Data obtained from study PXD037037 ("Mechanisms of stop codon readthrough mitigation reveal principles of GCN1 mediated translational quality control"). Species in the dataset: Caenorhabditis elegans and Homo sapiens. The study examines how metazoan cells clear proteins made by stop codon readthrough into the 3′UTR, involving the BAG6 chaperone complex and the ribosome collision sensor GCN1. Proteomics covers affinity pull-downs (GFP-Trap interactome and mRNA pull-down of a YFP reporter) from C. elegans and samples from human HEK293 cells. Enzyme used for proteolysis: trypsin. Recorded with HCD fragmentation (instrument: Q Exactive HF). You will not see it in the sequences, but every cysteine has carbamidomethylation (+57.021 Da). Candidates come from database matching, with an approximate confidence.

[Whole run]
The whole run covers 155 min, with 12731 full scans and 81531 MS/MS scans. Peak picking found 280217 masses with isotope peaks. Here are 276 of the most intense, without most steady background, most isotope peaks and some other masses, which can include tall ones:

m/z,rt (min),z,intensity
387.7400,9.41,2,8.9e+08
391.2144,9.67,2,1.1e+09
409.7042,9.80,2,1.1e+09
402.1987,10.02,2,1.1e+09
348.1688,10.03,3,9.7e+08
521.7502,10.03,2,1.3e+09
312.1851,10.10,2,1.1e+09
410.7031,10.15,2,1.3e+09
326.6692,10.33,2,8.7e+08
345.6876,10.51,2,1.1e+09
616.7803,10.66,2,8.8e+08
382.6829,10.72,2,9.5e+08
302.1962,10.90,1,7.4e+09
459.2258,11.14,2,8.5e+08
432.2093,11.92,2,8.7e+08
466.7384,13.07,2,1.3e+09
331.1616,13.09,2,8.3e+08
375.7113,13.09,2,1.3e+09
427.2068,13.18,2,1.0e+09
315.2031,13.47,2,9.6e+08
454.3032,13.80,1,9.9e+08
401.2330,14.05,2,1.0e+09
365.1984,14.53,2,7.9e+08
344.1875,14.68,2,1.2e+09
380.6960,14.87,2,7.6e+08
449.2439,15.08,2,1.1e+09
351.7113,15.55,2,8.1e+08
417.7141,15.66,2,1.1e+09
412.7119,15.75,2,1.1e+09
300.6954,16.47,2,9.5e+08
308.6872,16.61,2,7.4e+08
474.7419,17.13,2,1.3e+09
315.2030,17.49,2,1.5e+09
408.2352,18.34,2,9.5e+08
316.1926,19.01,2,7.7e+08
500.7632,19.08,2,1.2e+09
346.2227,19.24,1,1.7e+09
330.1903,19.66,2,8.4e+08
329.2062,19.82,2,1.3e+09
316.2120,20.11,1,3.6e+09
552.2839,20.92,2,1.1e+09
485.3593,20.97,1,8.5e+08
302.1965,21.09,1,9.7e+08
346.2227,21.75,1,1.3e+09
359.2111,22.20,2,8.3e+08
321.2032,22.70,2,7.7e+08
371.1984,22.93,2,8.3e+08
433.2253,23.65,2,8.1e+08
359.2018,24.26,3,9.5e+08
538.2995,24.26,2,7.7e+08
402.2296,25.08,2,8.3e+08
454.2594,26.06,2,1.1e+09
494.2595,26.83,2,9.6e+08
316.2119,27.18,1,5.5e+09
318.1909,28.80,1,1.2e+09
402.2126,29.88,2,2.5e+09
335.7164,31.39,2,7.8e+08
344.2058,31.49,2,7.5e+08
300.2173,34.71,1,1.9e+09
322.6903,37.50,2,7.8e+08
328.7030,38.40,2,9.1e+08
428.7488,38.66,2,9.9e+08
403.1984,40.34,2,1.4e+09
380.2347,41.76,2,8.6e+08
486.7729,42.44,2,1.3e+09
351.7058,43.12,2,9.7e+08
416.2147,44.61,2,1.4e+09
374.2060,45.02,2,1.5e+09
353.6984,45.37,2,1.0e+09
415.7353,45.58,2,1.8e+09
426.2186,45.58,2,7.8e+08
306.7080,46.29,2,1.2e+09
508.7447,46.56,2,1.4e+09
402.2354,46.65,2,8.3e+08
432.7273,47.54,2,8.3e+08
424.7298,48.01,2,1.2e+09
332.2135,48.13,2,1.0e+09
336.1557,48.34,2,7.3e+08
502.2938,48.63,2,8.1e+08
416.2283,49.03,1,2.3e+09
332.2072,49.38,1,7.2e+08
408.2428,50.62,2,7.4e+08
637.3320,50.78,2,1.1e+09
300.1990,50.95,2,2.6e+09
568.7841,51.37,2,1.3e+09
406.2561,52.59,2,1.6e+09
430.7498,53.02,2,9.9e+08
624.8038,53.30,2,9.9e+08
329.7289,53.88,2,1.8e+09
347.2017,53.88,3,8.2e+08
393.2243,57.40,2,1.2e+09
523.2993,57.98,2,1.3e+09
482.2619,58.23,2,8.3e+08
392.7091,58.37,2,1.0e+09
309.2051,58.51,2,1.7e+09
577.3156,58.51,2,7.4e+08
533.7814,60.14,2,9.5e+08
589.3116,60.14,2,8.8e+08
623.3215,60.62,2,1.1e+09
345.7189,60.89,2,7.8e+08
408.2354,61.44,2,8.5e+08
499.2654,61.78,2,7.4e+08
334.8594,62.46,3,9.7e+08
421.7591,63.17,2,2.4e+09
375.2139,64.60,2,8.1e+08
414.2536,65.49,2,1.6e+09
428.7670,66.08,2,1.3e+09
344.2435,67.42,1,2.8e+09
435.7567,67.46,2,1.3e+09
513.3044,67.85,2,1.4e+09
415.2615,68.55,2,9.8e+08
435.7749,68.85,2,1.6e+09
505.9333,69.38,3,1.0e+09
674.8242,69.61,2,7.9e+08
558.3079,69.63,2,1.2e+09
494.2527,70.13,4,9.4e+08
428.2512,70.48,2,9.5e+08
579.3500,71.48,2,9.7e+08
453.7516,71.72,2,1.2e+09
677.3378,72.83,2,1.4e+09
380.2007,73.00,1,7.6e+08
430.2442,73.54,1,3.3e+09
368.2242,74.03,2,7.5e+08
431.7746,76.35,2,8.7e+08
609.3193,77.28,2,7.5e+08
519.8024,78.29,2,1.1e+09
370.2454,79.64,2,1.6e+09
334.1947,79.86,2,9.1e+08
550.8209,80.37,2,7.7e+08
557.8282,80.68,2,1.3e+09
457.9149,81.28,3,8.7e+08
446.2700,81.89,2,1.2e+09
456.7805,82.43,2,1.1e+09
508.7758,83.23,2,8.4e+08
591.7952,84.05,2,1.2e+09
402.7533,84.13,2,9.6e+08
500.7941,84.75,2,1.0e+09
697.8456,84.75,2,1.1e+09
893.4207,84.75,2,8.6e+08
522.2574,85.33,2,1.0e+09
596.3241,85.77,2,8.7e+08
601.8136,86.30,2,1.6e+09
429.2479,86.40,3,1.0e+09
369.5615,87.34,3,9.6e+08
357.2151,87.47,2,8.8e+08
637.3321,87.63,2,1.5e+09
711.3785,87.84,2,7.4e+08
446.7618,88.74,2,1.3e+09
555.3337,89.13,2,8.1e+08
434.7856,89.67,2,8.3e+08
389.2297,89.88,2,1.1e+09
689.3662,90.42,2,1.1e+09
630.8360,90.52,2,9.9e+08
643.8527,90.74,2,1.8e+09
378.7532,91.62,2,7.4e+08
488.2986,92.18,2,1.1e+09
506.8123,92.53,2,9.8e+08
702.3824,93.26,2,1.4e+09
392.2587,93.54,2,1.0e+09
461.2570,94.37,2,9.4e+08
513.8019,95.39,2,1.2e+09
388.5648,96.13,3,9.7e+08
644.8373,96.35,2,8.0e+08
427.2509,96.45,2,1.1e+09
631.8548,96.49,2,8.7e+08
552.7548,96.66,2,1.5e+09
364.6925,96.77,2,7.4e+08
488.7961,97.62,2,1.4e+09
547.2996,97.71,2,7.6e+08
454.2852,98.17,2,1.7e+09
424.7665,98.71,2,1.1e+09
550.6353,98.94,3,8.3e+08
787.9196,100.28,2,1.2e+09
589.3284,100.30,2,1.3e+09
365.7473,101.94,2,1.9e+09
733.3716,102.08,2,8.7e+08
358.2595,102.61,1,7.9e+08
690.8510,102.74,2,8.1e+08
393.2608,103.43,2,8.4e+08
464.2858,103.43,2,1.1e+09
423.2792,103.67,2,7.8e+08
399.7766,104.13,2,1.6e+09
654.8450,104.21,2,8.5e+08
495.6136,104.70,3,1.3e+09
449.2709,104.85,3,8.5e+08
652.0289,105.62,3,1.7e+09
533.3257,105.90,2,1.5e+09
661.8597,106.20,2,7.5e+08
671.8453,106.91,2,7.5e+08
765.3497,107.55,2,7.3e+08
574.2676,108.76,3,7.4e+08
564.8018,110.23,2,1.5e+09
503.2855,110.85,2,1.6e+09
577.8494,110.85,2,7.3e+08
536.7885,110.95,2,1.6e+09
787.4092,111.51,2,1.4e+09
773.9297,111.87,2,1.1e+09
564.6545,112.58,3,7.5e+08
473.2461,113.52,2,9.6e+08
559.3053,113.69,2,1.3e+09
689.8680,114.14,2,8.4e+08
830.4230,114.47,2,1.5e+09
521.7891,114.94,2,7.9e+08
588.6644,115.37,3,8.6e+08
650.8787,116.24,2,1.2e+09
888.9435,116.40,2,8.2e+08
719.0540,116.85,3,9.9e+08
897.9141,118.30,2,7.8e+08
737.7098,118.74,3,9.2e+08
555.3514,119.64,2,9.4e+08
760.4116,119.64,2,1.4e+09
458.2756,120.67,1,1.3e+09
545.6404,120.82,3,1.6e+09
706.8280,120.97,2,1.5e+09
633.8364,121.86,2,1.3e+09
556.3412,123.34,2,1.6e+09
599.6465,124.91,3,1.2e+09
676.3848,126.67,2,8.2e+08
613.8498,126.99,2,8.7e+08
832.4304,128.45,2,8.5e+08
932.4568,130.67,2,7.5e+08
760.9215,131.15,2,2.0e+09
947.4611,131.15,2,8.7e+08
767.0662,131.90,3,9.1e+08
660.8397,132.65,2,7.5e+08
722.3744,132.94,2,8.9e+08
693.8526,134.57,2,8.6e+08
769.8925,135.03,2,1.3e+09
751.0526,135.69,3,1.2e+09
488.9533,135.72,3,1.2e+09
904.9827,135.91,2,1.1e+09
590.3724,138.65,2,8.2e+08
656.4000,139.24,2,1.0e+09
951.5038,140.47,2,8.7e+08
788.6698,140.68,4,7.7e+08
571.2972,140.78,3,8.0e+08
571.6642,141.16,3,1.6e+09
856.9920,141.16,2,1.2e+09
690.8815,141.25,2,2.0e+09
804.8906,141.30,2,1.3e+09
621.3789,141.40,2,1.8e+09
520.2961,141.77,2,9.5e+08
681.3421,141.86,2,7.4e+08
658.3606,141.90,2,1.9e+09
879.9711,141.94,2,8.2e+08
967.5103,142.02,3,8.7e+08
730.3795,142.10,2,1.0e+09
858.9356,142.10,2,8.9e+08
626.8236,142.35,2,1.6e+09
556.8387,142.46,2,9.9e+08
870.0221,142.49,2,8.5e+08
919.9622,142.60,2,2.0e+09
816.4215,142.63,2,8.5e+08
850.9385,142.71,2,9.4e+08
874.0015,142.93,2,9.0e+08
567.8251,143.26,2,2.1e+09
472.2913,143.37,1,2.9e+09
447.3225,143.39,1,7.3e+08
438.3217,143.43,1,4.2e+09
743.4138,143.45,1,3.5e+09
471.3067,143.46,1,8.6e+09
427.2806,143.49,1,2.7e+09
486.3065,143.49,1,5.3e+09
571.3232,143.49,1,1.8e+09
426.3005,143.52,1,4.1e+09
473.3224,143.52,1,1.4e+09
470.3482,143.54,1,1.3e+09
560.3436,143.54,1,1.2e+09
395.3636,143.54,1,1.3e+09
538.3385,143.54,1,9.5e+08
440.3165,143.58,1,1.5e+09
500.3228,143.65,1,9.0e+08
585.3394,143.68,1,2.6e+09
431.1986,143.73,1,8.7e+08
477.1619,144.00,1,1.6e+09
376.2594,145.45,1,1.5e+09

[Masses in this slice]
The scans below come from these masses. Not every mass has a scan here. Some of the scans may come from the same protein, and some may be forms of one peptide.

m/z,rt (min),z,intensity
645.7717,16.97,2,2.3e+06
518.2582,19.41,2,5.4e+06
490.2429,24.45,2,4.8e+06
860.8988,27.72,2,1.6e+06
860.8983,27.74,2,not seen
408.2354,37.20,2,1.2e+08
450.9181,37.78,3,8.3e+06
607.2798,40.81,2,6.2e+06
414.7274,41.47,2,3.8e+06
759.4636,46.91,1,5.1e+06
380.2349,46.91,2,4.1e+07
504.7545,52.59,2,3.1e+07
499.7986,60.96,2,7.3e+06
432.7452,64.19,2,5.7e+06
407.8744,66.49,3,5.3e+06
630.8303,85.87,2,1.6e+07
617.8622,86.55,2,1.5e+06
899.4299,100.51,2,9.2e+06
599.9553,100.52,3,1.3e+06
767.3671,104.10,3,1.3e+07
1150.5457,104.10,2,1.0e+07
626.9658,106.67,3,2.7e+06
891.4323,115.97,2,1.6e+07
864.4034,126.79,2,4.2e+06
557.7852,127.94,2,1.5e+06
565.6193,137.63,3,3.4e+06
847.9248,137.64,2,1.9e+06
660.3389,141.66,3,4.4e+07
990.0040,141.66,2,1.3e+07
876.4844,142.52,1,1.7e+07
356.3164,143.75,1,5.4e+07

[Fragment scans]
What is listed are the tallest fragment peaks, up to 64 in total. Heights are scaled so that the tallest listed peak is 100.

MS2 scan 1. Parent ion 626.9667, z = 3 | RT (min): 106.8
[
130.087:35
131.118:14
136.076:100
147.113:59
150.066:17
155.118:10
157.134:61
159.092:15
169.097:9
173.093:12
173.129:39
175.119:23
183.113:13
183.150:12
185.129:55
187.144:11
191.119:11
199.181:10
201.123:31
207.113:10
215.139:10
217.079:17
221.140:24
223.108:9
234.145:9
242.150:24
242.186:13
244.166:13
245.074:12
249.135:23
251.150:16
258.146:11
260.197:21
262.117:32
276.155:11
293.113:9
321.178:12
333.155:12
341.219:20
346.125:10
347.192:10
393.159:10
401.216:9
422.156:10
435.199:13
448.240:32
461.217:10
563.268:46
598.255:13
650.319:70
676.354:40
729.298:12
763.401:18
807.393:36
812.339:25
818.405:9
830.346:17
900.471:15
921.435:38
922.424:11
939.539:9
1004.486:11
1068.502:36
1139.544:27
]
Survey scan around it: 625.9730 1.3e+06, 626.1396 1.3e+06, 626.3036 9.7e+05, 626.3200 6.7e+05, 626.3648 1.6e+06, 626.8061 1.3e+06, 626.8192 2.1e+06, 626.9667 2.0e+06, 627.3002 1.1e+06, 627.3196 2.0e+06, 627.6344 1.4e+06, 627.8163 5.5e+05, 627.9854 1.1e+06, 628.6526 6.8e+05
Interpretation: VTDEYEELHIPTMSSK (prob. 0.90)
From: Branched-chain-amino-acid aminotransferase, cytosolic (bcat-1, P54688)
Marked peaks: 136.076: imm. Y; 650.319: y6; 147.113: y1; 173.129: a2; 130.087: y1-NH3; 201.123: b2; 763.401: y7; 183.113: b2-H2O; 321.178: y3; 346.125: int. TDE; 422.156: int. EYE; 234.145: y2

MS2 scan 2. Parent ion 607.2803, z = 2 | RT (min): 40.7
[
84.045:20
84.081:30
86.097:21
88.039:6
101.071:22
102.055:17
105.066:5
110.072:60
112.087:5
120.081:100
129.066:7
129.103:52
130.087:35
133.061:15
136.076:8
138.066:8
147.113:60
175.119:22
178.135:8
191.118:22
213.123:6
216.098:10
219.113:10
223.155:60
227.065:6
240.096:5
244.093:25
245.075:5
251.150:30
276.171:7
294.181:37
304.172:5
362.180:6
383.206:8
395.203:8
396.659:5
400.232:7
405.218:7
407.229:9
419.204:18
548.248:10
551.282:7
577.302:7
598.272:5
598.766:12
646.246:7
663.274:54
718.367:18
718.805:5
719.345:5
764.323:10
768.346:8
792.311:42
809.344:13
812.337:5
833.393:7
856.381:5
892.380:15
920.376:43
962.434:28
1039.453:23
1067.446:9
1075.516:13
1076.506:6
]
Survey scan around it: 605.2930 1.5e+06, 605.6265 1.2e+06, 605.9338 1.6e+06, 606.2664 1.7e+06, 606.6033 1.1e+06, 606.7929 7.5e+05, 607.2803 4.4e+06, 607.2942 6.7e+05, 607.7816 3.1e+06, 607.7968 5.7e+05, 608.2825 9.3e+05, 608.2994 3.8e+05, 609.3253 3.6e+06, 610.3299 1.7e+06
Interpretation: RFDEDEQFK (prob. 0.99)
From: Probable arginine--tRNA ligase, cytoplasmic (rars-1, Q19825)
Marked peaks: 120.081: imm. F; 147.113: y1; 663.274: b5; 129.103: y1-H2O; 920.376: b7; 792.311: b6; 294.181: y2; 130.087: y1-NH3; 84.081: imm. K-NH3; 1039.453: a8; 101.071: imm. Q; 84.045: imm. E-H2O; 419.204: b3; 102.055: imm. E; 892.380: a7; 598.766: prec-NH3++; 548.248: b4; 764.323: a6; 1067.446: b8; 551.282: y4; 405.218: y3-NH3; 646.246: b5-NH3; 276.171: y2-H2O; 88.039: imm. D; 227.065: int. DE-H2O; 396.659: b6++; 245.075: int. DE; 112.087: imm. R-NH3; 598.272: prec-H2O++

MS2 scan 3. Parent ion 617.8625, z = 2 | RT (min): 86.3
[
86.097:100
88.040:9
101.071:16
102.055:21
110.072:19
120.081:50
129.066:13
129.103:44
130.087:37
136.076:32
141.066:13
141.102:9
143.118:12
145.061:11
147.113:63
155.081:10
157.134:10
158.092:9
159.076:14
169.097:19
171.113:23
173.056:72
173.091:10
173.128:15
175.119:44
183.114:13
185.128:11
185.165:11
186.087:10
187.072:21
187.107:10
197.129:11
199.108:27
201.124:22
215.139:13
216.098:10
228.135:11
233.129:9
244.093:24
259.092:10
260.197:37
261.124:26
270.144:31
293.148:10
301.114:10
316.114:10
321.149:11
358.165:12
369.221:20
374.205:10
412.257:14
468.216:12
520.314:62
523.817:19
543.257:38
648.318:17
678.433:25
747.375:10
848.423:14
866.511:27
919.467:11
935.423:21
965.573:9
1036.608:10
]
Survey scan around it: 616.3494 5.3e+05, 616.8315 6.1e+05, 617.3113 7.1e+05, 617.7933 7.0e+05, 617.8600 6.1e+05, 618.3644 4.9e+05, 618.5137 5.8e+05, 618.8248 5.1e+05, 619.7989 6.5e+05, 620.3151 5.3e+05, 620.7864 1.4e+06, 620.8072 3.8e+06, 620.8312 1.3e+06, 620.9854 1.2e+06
Interpretation: TPAVSTPVIPPR (prob. 0.90)
From: Protein let-418 (let-418, G5EBZ4)
Marked peaks: 86.097: imm. L/I; 175.119: y1; 270.144: b3; 199.108: b2; 866.511: b9; 678.433: y6; 171.113: a2; 369.221: y3; 1036.608: y10; 965.573: y9; 158.092: y1-NH3

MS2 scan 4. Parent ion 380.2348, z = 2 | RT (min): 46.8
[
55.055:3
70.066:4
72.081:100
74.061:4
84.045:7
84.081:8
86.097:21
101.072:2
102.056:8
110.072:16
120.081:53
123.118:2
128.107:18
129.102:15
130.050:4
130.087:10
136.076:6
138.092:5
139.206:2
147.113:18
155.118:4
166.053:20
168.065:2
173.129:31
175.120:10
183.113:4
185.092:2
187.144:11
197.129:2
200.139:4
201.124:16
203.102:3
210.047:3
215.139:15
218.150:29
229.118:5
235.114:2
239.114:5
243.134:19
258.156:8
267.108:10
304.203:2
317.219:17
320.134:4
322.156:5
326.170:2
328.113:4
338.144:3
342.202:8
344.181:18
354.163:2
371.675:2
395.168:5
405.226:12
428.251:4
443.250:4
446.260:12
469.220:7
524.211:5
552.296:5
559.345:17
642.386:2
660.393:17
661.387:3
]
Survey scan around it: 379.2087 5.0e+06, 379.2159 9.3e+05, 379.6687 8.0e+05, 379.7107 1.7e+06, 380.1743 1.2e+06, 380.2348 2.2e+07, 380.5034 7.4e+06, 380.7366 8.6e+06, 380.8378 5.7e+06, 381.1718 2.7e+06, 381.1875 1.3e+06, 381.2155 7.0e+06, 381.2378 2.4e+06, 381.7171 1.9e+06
Interpretation: VTLEVAK (prob. 0.95)
From: V-type proton ATPase catalytic subunit A (vha-13, Q9XW92) (or a close relative)
Marked peaks: 72.081: imm. V; 173.129: a2; 218.150: y2; 86.097: imm. L/I; 243.134: int. LE; 344.181: int. TLE; 147.113: y1; 559.345: y5; 317.219: y3; 660.393: y6; 201.124: b2; 215.139: int. TL; 129.102: y1-H2O; 446.260: y4; 187.144: int. TL-CO; 130.087: y1-NH3; 102.056: imm. E; 342.202: int. LEV; 84.081: imm. K-NH3; 84.045: imm. E-H2O; 229.118: int. EV; 183.113: b2-H2O; 200.139: y2-H2O; 443.250: b4; 428.251: y4-H2O; 74.061: imm. T; 642.386: y6-H2O; 197.129: int. TL-H2O; 326.170: int. TLE-H2O

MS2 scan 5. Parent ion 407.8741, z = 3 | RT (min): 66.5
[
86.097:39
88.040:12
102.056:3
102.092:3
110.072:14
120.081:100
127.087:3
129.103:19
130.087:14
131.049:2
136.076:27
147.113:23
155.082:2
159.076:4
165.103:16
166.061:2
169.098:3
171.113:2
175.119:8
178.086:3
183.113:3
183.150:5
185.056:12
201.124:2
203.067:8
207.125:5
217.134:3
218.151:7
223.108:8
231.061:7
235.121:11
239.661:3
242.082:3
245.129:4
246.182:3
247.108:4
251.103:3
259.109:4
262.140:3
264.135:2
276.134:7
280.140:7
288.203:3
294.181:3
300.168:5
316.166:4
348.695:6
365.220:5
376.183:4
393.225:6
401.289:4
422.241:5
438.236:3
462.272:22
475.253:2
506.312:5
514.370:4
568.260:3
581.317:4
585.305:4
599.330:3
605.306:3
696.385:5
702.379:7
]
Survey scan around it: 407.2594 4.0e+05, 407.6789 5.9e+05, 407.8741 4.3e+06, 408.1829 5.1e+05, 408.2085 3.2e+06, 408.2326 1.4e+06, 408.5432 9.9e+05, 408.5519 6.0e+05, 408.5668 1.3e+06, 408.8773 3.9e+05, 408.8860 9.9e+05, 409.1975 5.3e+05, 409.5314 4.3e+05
Interpretation: FQYSPHPFAK (prob. 0.99)
From: Pumilio domain-containing protein 5 (puf-5, Q20757)
Marked peaks: 120.081: imm. F; 136.076: imm. Y; 147.113: y1; 462.272: y4; 129.103: y1-H2O; 130.087: y1-NH3; 110.072: imm. H; 235.121: int. PH; 223.108: int. YS-CO; 218.151: y2; 276.134: b2; 348.695: y6++; 365.220: y3; 207.125: int. PH-CO; 696.385: y6; 300.168: y5++; 245.129: int. PF; 316.166: y8+++; 259.109: b2-NH3; 217.134: int. PF-CO; 251.103: int. YS; 183.113: y3++; 599.330: y5; 201.124: y2-NH3

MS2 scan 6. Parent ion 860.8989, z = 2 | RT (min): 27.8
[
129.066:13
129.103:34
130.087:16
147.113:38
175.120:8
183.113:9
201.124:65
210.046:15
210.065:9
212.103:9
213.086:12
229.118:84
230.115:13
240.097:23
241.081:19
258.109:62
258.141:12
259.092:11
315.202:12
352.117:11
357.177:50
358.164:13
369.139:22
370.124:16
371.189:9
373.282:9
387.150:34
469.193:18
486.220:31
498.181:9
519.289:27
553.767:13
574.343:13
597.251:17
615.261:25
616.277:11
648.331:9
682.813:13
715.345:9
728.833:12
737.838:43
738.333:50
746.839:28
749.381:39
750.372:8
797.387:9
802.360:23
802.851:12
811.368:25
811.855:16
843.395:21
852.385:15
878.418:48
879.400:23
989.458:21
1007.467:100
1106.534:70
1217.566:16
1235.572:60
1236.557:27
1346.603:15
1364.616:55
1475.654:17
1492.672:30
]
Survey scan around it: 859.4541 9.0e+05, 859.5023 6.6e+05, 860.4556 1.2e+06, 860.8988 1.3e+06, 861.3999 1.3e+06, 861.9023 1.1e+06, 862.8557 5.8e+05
Interpretation: VEQEEVEETERSEK (prob. 0.99)
From: Small ribosomal subunit protein mS31 (mrps-31, Q09261)
Marked peaks: 1007.467: y8; 229.118: b2; 1106.534: y9; 201.124: a2; 258.109: int. EQ; 1235.572: y10; 1364.616: y11; 357.177: b3; 738.333: y12-NH3++; 878.418: y7; 737.838: y12-H2O++; 749.381: y6; 147.113: y1; 129.103: y1-H2O; 387.150: int. EQE; 486.220: b4; 1492.672: y12; 746.839: y12++; 519.289: y4; 811.368: y13++; 615.261: b5; 240.097: int. EQ-H2O; 802.360: y13-H2O++; 369.139: int. EQE-H2O; 989.458: y8-H2O; 241.081: int. EE-H2O; 469.193: b4-NH3; 1475.654: y12-NH3; 597.251: b5-H2O; 1217.566: y10-H2O; 130.087: y1-NH3; 1346.603: y11-H2O; 852.385: prec-NH3++; 358.164: int. EEV; 230.115: int. EQ-CO; 553.767: y9++; 682.813: y11++; 258.141: y2-H2O; 802.851: y13-NH3++; 259.092: int. EE; 648.331: y5

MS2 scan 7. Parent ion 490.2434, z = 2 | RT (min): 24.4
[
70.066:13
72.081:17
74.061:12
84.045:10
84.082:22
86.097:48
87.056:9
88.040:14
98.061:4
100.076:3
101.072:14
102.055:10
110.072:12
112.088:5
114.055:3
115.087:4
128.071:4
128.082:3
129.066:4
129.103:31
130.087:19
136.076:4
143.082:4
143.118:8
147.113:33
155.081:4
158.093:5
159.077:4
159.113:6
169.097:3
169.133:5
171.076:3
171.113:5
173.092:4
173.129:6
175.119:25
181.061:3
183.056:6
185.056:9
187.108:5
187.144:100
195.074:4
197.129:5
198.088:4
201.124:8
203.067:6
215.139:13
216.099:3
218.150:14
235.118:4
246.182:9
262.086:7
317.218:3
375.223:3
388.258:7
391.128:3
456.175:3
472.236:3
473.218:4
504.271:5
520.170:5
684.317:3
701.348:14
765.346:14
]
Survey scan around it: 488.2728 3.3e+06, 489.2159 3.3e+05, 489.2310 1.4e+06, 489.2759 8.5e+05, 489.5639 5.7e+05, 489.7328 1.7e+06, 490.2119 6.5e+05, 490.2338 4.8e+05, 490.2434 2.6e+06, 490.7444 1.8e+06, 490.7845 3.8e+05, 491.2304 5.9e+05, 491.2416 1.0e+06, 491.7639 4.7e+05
Interpretation: TLNM(ox)EEVK (prob. 0.99)
From: Branched-chain-amino-acid aminotransferase, cytosolic (bcat-1, P54688)
Marked peaks: 187.144: a2; 86.097: imm. L/I; 147.113: y1; 129.103: y1-H2O; 84.082: imm. K-NH3; 130.087: y1-NH3; 72.081: imm. V; 765.346: y6; 701.348: y6-CH4SO; 215.139: b2; 74.061: a1; 102.055: imm. E; 84.045: imm. E-H2O; 246.182: y2; 87.056: imm. N; 262.086: int. NM(ox); 197.129: b2-H2O; 504.271: y4; 520.170: int. NM(ox)EE; 375.223: y3; 391.128: int. NM(ox)E

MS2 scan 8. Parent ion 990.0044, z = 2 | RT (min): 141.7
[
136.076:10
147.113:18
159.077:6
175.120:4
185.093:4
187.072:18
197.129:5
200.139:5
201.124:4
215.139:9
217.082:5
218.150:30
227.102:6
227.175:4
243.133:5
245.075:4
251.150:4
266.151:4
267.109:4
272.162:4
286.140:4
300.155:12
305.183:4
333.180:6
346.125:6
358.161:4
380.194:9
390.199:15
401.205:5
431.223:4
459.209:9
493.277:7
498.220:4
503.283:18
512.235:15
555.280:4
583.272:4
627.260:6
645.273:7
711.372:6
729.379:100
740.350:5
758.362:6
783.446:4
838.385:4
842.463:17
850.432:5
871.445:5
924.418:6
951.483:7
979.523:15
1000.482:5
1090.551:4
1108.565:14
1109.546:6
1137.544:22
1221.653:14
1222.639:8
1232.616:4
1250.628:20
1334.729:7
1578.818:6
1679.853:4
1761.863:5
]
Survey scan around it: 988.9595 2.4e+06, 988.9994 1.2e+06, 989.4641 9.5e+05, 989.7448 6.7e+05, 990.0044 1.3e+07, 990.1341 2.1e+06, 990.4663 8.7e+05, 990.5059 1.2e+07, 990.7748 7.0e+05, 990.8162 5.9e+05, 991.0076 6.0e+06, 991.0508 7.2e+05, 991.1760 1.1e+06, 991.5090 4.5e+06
Interpretation: GELTDELLEHIPELGDAK (prob. 0.99)
From: Probable arginine--tRNA ligase, cytoplasmic (rars-1, Q19825)
Marked peaks: 729.379: y7; 218.150: y2; 1137.544: b10; 1250.628: b11; 187.072: b2; 503.283: y5; 147.113: y1; 842.463: y8; 979.523: y9; 390.199: y4; 512.235: int. PELGD; 1221.653: y11; 1108.565: y10; 300.155: b3; 380.194: int. LEH; 215.139: int. LT; 459.209: int. ELTD; 1222.639: a11; 493.277: int. LLEH; 645.273: b6; 1334.729: y12; 227.102: int. PE; 711.372: y7-H2O; 346.125: int. TDE; 758.362: b7; 627.260: b6-H2O; 159.077: a2; 1109.546: a10; 333.180: y3; 740.350: b7-H2O; 1000.482: b9; 197.129: int. LT-H2O; 217.082: int. TD; 243.133: int. EL; 200.139: y2-H2O; 401.205: b4; 871.445: b8; 1761.863: b16; 227.175: int. LL; 245.075: int. DE; 201.124: y2-NH3; 1232.616: b11-H2O; 1090.551: y10-H2O; 583.272: int. PELGDA; 251.150: int. HI; 1679.853: y15; 358.161: int. DEL; 498.220: b5-H2O; 267.109: int. EH; 286.140: int. LGD; 272.162: a3

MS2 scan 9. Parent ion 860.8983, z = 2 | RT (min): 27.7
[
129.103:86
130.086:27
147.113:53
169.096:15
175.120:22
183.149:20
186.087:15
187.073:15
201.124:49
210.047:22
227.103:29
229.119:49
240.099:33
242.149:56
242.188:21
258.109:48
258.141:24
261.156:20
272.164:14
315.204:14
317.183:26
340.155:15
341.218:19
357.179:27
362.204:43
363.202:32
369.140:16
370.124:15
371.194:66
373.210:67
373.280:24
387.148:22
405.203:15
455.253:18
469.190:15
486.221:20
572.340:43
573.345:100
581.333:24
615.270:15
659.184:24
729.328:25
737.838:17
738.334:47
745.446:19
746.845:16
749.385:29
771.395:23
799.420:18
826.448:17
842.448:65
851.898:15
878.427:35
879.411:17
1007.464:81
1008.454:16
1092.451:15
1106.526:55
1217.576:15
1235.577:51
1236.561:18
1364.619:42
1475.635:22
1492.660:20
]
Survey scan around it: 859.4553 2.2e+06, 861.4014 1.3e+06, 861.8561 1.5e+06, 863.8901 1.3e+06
Same precursor as scan 6 and at about the same time. Shared peaks include scan 6's y6, y7, y8, y9, y10, y11, y12 and y12++.
Interpretation: VEQEEVEETERSEK (prob. 0.99)
From: Small ribosomal subunit protein mS31 (mrps-31, Q09261)
Marked peaks: 129.103: y1-H2O; 1007.464: y8; 1106.526: y9; 147.113: y1; 1235.577: y10; 201.124: a2; 229.119: b2; 738.334: y12-NH3++; 1364.619: y11; 878.427: y7; 749.385: y6; 130.086: y1-NH3; 357.179: b3; 258.141: y2-H2O; 1475.635: y12-NH3; 486.221: b4; 1492.660: y12; 737.838: y12-H2O++; 746.845: y12++; 615.270: b5; 851.898: prec-H2O++; 469.190: b4-NH3; 1217.576: y10-H2O; 340.155: b3-NH3

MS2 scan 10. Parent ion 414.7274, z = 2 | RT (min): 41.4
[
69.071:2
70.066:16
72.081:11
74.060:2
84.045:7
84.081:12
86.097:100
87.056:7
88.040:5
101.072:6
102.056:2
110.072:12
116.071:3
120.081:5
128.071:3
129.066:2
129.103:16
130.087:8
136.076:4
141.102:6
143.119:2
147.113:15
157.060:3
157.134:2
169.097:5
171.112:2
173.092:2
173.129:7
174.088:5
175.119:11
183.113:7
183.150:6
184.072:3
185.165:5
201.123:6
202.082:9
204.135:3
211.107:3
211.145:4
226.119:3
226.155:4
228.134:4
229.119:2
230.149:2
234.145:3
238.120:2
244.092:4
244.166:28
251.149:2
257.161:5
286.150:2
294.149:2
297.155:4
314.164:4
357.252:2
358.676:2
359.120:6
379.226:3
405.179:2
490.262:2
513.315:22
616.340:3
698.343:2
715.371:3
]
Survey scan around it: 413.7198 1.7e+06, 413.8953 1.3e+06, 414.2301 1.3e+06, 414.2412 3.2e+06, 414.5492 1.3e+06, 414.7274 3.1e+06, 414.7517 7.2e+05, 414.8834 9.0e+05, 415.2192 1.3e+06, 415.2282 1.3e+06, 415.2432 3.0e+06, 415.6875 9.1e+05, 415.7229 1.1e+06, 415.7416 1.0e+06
Interpretation: LNEDIPK (prob. 0.75); alternatively another sequence or form (prob. 0.25)
From: Protein let-418 (let-418, G5EBZ4), if the peptide is right
Marked peaks: 86.097: imm. L/I; 244.166: y2; 70.066: imm. P; 129.103: y1-H2O; 147.113: y1; 84.081: imm. K-NH3; 130.087: y1-NH3; 84.045: imm. E-H2O; 87.056: imm. N; 201.123: int. DI-CO; 359.120: int. NED; 183.150: int. IP-CO; 88.040: imm. D; 226.155: y2-H2O; 228.134: b2; 244.092: int. NE; 211.145: int. IP; 211.107: b2-NH3; 102.056: imm. E; 229.119: int. DI; 698.343: y6-NH3; 357.252: y3

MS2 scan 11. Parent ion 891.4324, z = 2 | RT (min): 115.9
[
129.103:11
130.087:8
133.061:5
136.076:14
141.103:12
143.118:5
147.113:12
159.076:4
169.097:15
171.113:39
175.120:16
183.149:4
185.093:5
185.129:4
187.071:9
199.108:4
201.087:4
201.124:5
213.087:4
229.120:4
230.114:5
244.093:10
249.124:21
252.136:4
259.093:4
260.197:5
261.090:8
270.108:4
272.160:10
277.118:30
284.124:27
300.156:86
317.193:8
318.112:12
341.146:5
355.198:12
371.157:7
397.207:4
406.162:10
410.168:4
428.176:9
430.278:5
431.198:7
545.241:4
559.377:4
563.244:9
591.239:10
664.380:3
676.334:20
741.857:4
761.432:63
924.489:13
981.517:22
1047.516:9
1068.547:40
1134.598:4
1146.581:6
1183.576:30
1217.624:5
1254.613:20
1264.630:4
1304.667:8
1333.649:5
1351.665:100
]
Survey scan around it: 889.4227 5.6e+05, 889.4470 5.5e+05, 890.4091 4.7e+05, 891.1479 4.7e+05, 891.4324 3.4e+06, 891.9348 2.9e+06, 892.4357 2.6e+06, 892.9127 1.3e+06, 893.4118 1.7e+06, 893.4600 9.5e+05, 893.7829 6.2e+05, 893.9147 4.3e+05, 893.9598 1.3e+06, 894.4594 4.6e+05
Interpretation: LGEMPADSGYPAYLAAR (prob. 0.99)
From: V-type proton ATPase catalytic subunit A (vha-13, Q9XW92)
Marked peaks: 1351.665: y13; 300.156: b3; 761.432: y7; 1068.547: y10; 171.113: b2; 1183.576: y11; 284.124: int. PAD; 981.517: y9; 1254.613: y12; 676.334: y13++; 175.120: y1; 169.097: int. PA; 136.076: imm. Y; 924.489: y8; 318.112: int. GEM; 141.103: int. PA-CO; 272.160: a3; 591.239: int. PADSGY; 187.071: int. GE; 428.176: int. PADSG; 261.090: int. EM; 317.193: y3; 431.198: b4; 371.157: int. PADS; 430.278: y4; 143.118: a2; 1333.649: y13-H2O; 159.076: int. GE-CO; 741.857: y14++; 185.129: int. LA; 664.380: y6

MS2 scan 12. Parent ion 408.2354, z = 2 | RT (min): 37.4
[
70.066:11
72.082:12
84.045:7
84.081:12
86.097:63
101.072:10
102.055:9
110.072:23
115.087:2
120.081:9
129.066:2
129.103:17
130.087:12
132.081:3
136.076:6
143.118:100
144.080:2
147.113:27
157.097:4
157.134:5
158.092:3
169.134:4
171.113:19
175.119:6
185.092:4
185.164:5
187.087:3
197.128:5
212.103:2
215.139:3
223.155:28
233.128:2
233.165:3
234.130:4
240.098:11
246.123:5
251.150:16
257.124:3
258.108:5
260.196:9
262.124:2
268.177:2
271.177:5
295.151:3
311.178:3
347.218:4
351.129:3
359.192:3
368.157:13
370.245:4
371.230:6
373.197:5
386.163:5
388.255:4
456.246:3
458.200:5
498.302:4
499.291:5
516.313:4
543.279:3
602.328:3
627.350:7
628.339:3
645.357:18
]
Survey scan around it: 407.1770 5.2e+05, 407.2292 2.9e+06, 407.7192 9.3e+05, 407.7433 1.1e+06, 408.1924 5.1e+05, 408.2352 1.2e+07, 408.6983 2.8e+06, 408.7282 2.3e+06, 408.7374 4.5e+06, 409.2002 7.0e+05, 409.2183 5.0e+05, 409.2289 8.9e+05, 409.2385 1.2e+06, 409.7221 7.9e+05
Interpretation: unidentified

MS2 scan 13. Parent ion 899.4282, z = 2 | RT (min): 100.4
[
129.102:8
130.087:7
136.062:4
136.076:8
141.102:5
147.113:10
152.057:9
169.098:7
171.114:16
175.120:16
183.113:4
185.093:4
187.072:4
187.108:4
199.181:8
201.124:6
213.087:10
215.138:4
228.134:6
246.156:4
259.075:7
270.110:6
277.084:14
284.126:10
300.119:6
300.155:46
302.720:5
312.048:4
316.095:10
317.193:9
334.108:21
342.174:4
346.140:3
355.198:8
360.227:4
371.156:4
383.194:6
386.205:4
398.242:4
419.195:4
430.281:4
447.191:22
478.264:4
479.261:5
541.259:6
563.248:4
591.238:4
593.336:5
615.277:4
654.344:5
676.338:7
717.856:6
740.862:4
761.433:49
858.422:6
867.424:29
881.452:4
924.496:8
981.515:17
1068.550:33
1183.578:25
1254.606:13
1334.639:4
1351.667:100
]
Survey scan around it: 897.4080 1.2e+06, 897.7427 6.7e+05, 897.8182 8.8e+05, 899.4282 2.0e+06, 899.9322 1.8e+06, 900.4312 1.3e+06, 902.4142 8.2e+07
Against scan 11, the neutral mass is about 15.99 Da heavier. Shared peaks include scan 11's y7, y8, y9, y10, y11, y12, y13 and y13++. Shifted by that mass: that scan's b4 to 447.191.
Interpretation: LGEM(ox)PADSGYPAYLAAR (prob. 0.99)
From: V-type proton ATPase catalytic subunit A (vha-13, Q9XW92)
Marked peaks: 1351.667: y13; 761.433: y7; 300.155: b3; 1068.550: y10; 1183.578: y11; 447.191: b4; 334.108: int. GEM(ox); 981.515: y9; 175.120: y1; 171.114: b2; 277.084: int. EM(ox); 1254.606: y12; 284.126: int. PAD; 316.095: int. GEM(ox)-H2O; 317.193: y3; 924.496: y8; 136.076: imm. Y; 676.338: y13++; 169.098: int. PA; 259.075: int. EM(ox)-H2O; 383.194: b4-CH4SO; 141.102: int. PA-CO; 593.336: y5; 371.156: int. PADS; 246.156: y2; 430.281: y4; 591.238: int. PADSGY; 187.072: int. GE; 419.195: a4; 1334.639: y13-NH3; 615.277: b6

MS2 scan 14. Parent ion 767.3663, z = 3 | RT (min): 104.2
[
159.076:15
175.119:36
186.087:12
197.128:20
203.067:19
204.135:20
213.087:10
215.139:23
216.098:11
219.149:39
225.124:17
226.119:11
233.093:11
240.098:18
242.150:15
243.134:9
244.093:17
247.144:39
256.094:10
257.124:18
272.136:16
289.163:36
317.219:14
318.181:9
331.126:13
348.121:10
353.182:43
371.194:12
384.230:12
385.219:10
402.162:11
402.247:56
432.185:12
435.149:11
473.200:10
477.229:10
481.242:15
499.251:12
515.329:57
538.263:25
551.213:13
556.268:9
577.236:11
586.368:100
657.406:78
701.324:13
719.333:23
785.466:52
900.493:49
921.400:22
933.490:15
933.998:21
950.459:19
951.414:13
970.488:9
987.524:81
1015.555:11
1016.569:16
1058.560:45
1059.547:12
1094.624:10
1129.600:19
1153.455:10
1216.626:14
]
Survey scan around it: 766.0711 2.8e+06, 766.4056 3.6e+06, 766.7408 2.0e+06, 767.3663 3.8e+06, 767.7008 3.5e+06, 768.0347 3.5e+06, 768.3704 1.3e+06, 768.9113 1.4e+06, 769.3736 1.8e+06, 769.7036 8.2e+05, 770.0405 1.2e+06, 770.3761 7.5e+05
Interpretation: ELQQGYSDYSAASDQAALLNR (prob. 0.99)
From: Probable arginine--tRNA ligase, cytoplasmic (rars-1, Q19825)
Marked peaks: 586.368: y5; 987.524: y9; 657.406: y6; 515.329: y4; 402.247: y3; 785.466: y7; 900.493: y8; 1058.560: y10; 353.182: b3-H2O; 175.119: y1; 289.163: y2; 538.263: b5-H2O; 215.139: a2; 719.333: b6; 921.400: b8; 1129.600: y11; 203.067: int. SD; 257.124: int. QQ; 225.124: b2-H2O; 244.093: int. DQ; 272.136: y2-NH3; 159.076: int. SA; 242.150: int. LQ; 481.242: b4-H2O; 1216.626: y12; 701.324: b6-H2O; 331.126: int. SDQ; 371.194: b3; 186.087: int. QG; 499.251: b4; 402.162: int. ASDQ; 216.098: int. DQ-CO; 385.219: y3-NH3; 556.268: b5; 243.134: b2; 970.488: y9-NH3

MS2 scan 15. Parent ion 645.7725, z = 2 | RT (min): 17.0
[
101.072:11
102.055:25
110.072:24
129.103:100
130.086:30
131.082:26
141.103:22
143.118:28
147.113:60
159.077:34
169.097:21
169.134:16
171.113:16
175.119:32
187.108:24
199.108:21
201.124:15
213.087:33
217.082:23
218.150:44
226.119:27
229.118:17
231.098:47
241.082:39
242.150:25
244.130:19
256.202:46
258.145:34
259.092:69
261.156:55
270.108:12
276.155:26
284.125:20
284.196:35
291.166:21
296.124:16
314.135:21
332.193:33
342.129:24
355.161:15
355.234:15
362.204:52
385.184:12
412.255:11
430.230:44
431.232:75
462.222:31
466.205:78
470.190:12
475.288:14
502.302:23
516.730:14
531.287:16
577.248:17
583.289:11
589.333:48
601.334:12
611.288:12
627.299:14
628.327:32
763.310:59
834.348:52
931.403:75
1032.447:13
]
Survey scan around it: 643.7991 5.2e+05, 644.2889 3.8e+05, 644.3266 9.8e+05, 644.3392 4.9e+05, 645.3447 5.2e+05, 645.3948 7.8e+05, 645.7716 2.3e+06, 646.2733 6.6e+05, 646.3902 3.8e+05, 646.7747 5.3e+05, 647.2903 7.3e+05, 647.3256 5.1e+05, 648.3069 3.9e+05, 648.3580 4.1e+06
Interpretation: EETPAGEDGEEK (prob. 0.99)
From: Protein let-418 (let-418, G5EBZ4)
Marked peaks: 129.103: y1-H2O; 466.205: y9++; 931.403: y9; 259.092: b2; 147.113: y1; 763.310: y7; 834.348: y8; 231.098: a2; 241.082: b2-H2O; 258.145: y2-H2O; 462.222: y4; 130.086: y1-NH3; 226.119: int. PAG; 276.155: y2; 102.055: a1; 342.129: b3-H2O; 577.248: y5; 355.161: int. PAGE; 516.730: y10++; 1032.447: y10; 470.190: int. PAGED

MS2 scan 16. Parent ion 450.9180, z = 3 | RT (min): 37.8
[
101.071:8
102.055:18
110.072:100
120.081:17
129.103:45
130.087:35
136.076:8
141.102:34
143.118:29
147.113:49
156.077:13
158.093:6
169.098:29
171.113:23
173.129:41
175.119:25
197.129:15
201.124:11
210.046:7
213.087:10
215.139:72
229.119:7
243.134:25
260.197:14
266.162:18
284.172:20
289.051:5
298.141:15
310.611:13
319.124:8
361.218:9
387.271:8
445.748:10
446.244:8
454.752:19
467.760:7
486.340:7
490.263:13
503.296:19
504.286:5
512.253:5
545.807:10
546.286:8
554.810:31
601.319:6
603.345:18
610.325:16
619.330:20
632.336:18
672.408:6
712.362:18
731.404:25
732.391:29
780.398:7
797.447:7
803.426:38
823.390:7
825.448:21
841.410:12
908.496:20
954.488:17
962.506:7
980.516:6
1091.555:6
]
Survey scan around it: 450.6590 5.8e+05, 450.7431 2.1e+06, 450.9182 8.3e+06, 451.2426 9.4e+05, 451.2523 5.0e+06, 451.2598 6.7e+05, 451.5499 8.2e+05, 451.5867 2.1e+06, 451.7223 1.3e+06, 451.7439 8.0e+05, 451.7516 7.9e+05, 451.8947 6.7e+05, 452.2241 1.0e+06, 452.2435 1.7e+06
Interpretation: LETVPREEIHK (prob. 0.99)
From: Branched-chain-amino-acid aminotransferase, cytosolic (bcat-1, P54688)
Marked peaks: 110.072: imm. H; 215.139: a2; 147.113: y1; 129.103: y1-H2O; 173.129: int. TV-CO; 130.087: y1-NH3; 554.810: y9++; 243.134: b2; 825.448: b7; 619.330: y10++; 908.496: y7; 284.172: y2; 454.752: y7++; 102.055: imm. E; 266.162: y2-H2O; 954.488: b8; 610.325: y10-H2O++; 197.129: int. VP; 201.124: int. TV; 545.807: y9-H2O++; 445.748: y7-H2O++; 797.447: a7; 504.286: y8++

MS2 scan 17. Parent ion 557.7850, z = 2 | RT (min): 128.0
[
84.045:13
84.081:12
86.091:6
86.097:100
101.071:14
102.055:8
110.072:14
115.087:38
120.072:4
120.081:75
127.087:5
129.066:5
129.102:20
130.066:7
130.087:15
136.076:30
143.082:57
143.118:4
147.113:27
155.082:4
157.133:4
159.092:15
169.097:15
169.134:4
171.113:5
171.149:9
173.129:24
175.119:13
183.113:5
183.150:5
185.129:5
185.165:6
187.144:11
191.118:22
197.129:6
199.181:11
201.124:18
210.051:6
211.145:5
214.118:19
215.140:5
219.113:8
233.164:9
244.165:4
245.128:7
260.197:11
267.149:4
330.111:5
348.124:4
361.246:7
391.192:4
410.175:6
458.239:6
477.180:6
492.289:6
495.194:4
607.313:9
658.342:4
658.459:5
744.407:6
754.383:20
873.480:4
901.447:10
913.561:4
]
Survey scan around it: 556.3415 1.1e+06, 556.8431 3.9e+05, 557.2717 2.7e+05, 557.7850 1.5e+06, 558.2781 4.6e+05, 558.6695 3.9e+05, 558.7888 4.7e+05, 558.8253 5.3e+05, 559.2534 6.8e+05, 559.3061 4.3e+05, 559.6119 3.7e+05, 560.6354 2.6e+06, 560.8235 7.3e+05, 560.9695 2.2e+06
Interpretation: AAAFFDMTIK (prob. 0.99)
From: sphinganine-1-phosphate aldolase (spl-3, Q966E7)
Marked peaks: 86.097: imm. L/I; 120.081: imm. F; 143.082: b2; 115.087: a2; 147.113: y1; 191.118: int. AF-CO; 754.383: y6; 129.102: y1-H2O; 214.118: b3; 130.087: y1-NH3; 84.081: imm. K-NH3; 187.144: int. TI-CO; 260.197: y2; 901.447: y7; 607.313: y5; 219.113: int. AF; 361.246: y3; 492.289: y4; 197.129: int. TI-H2O; 215.140: int. TI; 330.111: int. DMT-H2O; 495.194: int. FDMT; 348.124: int. DMT

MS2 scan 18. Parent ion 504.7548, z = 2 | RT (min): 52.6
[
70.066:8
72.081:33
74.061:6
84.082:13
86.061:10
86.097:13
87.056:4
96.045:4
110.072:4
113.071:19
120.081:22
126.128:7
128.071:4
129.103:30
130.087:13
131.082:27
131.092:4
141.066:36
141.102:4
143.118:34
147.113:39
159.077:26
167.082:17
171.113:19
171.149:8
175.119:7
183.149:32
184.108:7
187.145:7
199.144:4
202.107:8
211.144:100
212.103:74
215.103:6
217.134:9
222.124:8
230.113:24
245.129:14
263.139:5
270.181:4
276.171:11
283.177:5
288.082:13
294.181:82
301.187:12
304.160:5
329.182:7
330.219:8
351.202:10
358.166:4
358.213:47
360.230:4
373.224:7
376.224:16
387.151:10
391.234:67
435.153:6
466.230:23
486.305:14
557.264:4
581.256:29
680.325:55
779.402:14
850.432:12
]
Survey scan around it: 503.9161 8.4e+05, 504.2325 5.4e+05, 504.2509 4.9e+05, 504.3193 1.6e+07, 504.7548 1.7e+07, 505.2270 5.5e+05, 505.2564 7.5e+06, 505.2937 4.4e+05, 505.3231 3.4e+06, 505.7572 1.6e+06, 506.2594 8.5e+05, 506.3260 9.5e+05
Interpretation: GTAVVDGDFK (prob. 0.99)
From: Probable peroxiredoxin prdx-3 (prdx-3, Q21824)
Marked peaks: 294.181: y2; 212.103: b3-H2O; 680.325: y6; 147.113: y1; 141.066: b2-H2O; 143.118: int. AV-CO; 72.081: imm. V; 129.103: y1-H2O; 581.256: y5; 131.082: a2; 159.077: b2; 230.113: b3; 466.230: y4; 120.081: imm. F; 171.113: int. AV; 288.082: int. DGD; 130.087: y1-NH3; 84.082: imm. K-NH3; 850.432: y8; 301.187: a4; 276.171: y2-H2O; 387.151: int. VDGD; 171.149: int. VV-CO; 329.182: b4; 215.103: int. VD; 74.061: imm. T; 435.153: int. DGDF; 199.144: int. VV; 270.181: int. AVV

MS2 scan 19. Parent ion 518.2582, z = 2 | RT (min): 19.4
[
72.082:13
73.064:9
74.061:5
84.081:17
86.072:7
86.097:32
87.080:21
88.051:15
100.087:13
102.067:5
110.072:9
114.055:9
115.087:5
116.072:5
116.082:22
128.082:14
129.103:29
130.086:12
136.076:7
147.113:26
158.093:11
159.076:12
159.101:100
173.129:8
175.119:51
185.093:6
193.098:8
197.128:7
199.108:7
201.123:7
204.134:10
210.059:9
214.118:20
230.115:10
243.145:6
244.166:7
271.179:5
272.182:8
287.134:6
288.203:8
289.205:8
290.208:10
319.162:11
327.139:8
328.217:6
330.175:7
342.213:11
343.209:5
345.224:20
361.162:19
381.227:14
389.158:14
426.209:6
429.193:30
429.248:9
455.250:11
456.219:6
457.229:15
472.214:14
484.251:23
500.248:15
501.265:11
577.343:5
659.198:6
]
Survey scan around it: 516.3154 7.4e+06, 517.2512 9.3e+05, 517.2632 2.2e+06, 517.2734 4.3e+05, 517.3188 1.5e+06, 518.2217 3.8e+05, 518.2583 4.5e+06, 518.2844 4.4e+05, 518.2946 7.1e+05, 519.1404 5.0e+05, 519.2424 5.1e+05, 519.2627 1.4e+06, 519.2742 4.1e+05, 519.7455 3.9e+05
Interpretation: unidentified

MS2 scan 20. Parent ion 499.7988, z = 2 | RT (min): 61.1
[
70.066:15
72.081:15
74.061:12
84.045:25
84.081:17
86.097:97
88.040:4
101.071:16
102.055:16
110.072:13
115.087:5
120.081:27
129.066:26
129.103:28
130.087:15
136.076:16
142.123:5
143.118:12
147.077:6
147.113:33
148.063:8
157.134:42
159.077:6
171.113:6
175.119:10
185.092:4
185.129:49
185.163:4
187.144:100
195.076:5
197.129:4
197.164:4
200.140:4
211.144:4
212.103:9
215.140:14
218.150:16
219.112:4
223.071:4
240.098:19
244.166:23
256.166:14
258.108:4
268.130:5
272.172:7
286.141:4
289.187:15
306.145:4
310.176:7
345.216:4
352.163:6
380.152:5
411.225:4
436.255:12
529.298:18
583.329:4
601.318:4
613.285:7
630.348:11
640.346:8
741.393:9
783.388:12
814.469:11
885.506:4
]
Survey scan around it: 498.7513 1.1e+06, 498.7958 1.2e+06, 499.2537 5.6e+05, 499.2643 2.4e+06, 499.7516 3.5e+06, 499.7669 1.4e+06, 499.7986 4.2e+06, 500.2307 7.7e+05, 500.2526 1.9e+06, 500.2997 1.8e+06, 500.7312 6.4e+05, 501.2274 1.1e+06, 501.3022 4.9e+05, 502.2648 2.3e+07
Interpretation: LAALTPSTPK (prob. 0.99)
From: Pumilio domain-containing protein 5 (puf-5, Q20757)
Marked peaks: 86.097: imm. L/I; 185.129: b2; 157.134: a2; 147.113: y1; 129.103: y1-H2O; 244.166: y2; 529.298: y5; 84.081: imm. K-NH3; 70.066: imm. P; 130.087: y1-NH3; 256.166: b3; 74.061: imm. T; 630.348: y6; 814.469: y8; 268.130: int. TPS-H2O; 286.141: int. TPS; 885.506: y9; 345.216: y3

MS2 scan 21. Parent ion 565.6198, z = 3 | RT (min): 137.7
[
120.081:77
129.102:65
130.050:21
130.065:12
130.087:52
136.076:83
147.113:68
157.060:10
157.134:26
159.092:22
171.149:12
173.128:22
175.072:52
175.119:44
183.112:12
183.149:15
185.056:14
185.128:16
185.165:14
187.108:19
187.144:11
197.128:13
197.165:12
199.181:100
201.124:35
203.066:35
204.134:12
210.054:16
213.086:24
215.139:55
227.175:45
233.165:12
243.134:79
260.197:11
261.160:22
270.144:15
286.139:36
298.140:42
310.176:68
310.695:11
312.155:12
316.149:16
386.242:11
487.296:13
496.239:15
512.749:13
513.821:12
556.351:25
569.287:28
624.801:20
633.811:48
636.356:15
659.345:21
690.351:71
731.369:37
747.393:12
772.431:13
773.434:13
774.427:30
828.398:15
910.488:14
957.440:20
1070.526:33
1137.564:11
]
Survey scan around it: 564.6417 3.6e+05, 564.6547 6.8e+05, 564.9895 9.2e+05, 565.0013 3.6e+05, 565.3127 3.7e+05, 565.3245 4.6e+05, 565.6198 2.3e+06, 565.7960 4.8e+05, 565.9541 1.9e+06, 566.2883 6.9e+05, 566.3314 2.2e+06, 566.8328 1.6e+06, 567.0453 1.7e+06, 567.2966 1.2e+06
Interpretation: DSLLELGREWGEYK (prob. 0.99)
From: Branched-chain-amino-acid aminotransferase, cytosolic (bcat-1, P54688)
Marked peaks: 136.076: imm. Y; 690.351: y11++; 310.176: y2; 147.113: y1; 129.102: y1-H2O; 130.087: y1-NH3; 175.072: a2; 633.811: y10++; 298.140: b3-H2O; 203.066: b2; 569.287: y9++; 159.092: imm. W; 624.801: y10-H2O++; 316.149: b3; 496.239: y4; 185.056: b2-H2O; 512.749: y8++; 1137.564: y9

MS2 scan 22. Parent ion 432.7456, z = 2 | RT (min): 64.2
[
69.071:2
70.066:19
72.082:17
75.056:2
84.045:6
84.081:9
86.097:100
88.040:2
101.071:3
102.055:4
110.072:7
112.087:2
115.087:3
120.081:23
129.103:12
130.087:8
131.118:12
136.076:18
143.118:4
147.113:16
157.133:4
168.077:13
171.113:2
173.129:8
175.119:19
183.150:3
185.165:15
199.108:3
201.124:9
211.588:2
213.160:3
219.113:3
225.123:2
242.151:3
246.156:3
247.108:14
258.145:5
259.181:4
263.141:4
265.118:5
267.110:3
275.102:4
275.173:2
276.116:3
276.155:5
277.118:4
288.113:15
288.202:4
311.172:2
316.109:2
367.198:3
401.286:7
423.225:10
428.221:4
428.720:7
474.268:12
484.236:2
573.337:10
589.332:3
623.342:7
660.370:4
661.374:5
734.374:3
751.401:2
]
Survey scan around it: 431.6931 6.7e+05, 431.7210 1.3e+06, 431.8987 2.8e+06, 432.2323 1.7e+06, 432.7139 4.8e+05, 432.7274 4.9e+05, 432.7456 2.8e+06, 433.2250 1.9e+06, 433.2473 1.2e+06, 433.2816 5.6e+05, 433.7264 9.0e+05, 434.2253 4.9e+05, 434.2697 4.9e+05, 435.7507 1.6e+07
Interpretation: IQSIFEK (prob. 0.95)
From: Probable arginine--tRNA ligase, cytoplasmic (rars-1, Q19825)
Marked peaks: 86.097: imm. L/I; 120.081: imm. F; 147.113: y1; 129.103: y1-H2O; 423.225: y3; 84.081: imm. K-NH3; 130.087: y1-NH3; 623.342: y5; 84.045: imm. E-H2O; 276.155: y2; 258.145: y2-H2O; 102.055: imm. E; 242.151: b2; 589.332: b5; 734.374: y6-NH3; 101.071: imm. Q; 367.198: y6-H2O++; 751.401: y6; 311.172: b3-H2O; 225.123: b2-NH3

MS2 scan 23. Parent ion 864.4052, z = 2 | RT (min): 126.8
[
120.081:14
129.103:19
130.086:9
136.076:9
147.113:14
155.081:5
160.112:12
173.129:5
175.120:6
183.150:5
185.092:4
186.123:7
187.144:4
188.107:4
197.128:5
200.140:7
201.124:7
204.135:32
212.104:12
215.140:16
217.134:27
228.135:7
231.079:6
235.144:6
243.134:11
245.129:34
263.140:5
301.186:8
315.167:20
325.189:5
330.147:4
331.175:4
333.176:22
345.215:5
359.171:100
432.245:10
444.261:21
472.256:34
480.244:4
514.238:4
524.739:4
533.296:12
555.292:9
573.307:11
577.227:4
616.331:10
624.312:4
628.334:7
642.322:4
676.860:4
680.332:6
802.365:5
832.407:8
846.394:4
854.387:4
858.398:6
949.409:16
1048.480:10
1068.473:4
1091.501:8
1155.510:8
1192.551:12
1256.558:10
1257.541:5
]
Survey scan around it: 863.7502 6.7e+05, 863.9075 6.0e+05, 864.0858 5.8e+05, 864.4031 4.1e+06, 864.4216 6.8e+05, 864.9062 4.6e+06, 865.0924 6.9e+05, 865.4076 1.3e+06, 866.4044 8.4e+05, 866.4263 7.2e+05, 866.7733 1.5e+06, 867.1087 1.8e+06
Interpretation: W(ox)KELSYDQATWER (prob. 0.35); alternatively KADMMESLALGFDDGK (prob. 0.05); alternatively another sequence or form (prob. 0.60)
The evidence is split between these peptides.
From: Protein let-418 (let-418, G5EBZ4), if the peptide is right
Marked peaks for the first candidate: 573.307: b4; 1048.480: b8-H2O; 136.076: imm. Y; 555.292: b4-H2O; 1155.510: y9; 175.120: y1; 524.739: b8-H2O++; 331.175: b2; 642.322: b5-H2O; 1068.473: y8

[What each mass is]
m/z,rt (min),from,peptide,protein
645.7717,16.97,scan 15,EETPAGEDGEEK,let-418
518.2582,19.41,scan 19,unlabelled,-
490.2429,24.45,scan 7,TLNM(ox)EEVK,bcat-1
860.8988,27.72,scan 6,VEQEEVEETERSEK,mrps-31
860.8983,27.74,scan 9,VEQEEVEETERSEK,mrps-31
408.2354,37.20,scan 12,unlabelled,-
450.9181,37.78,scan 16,LETVPREEIHK,bcat-1
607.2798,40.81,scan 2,RFDEDEQFK,rars-1
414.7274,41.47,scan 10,LNEDIPK (uncertain),"let-418, if the peptide is right"
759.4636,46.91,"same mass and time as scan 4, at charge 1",VTLEVAK,vha-13 (or a close relative)
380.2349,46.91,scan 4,VTLEVAK,vha-13 (or a close relative)
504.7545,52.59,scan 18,GTAVVDGDFK,prdx-3
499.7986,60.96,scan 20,LAALTPSTPK,puf-5
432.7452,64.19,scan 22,IQSIFEK,rars-1
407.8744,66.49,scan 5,FQYSPHPFAK,puf-5
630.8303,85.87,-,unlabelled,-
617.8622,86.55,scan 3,TPAVSTPVIPPR,let-418
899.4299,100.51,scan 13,LGEM(ox)PADSGYPAYLAAR,vha-13
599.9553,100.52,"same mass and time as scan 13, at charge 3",LGEM(ox)PADSGYPAYLAAR,vha-13
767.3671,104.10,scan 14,ELQQGYSDYSAASDQAALLNR,rars-1
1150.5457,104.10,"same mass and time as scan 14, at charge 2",ELQQGYSDYSAASDQAALLNR,rars-1
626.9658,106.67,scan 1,VTDEYEELHIPTMSSK,bcat-1
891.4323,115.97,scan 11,LGEMPADSGYPAYLAAR,vha-13
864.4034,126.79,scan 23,W(ox)KELSYDQATWER (only a guess),"let-418, if the peptide is right"
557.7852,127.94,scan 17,AAAFFDMTIK,spl-3
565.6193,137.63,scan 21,DSLLELGREWGEYK,bcat-1
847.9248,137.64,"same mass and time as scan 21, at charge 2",DSLLELGREWGEYK,bcat-1
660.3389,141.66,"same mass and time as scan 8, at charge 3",GELTDELLEHIPELGDAK,rars-1
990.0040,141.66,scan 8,GELTDELLEHIPELGDAK,rars-1
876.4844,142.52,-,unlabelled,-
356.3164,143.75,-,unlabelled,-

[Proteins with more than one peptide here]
- Scans 1, 7, 16 and 21: 4 peptides of Branched-chain-amino-acid aminotransferase, cytosolic (bcat-1, P54688). These scans cover residues 27-37, 315-328, 333-340 and 372-387 of its 415 residues.
- Scans 2, 8, 14 and 22: 4 peptides of Probable arginine--tRNA ligase, cytoplasmic (rars-1, Q19825). These scans cover residues 6-26, 34-51, 331-339 and 595-601 of its 713 residues.
- Scans 3 and 15: 2 peptides of Protein let-418 (let-418, G5EBZ4). These scans cover residues 163-174 and 1143-1154 of its 1829 residues. Scans 10 and 23 may belong here too.
- Scans 4, 11 and 13: 2 peptides of V-type proton ATPase catalytic subunit A (vha-13, Q9XW92). These scans cover residues 354-370 and 496-502 of its 606 residues. 1 of the peptides could also come from a close relative.
- Scans 5 and 20: 2 peptides of Pumilio domain-containing protein 5 (puf-5, Q20757). These scans cover residues 56-65 and 72-81 of its 553 residues.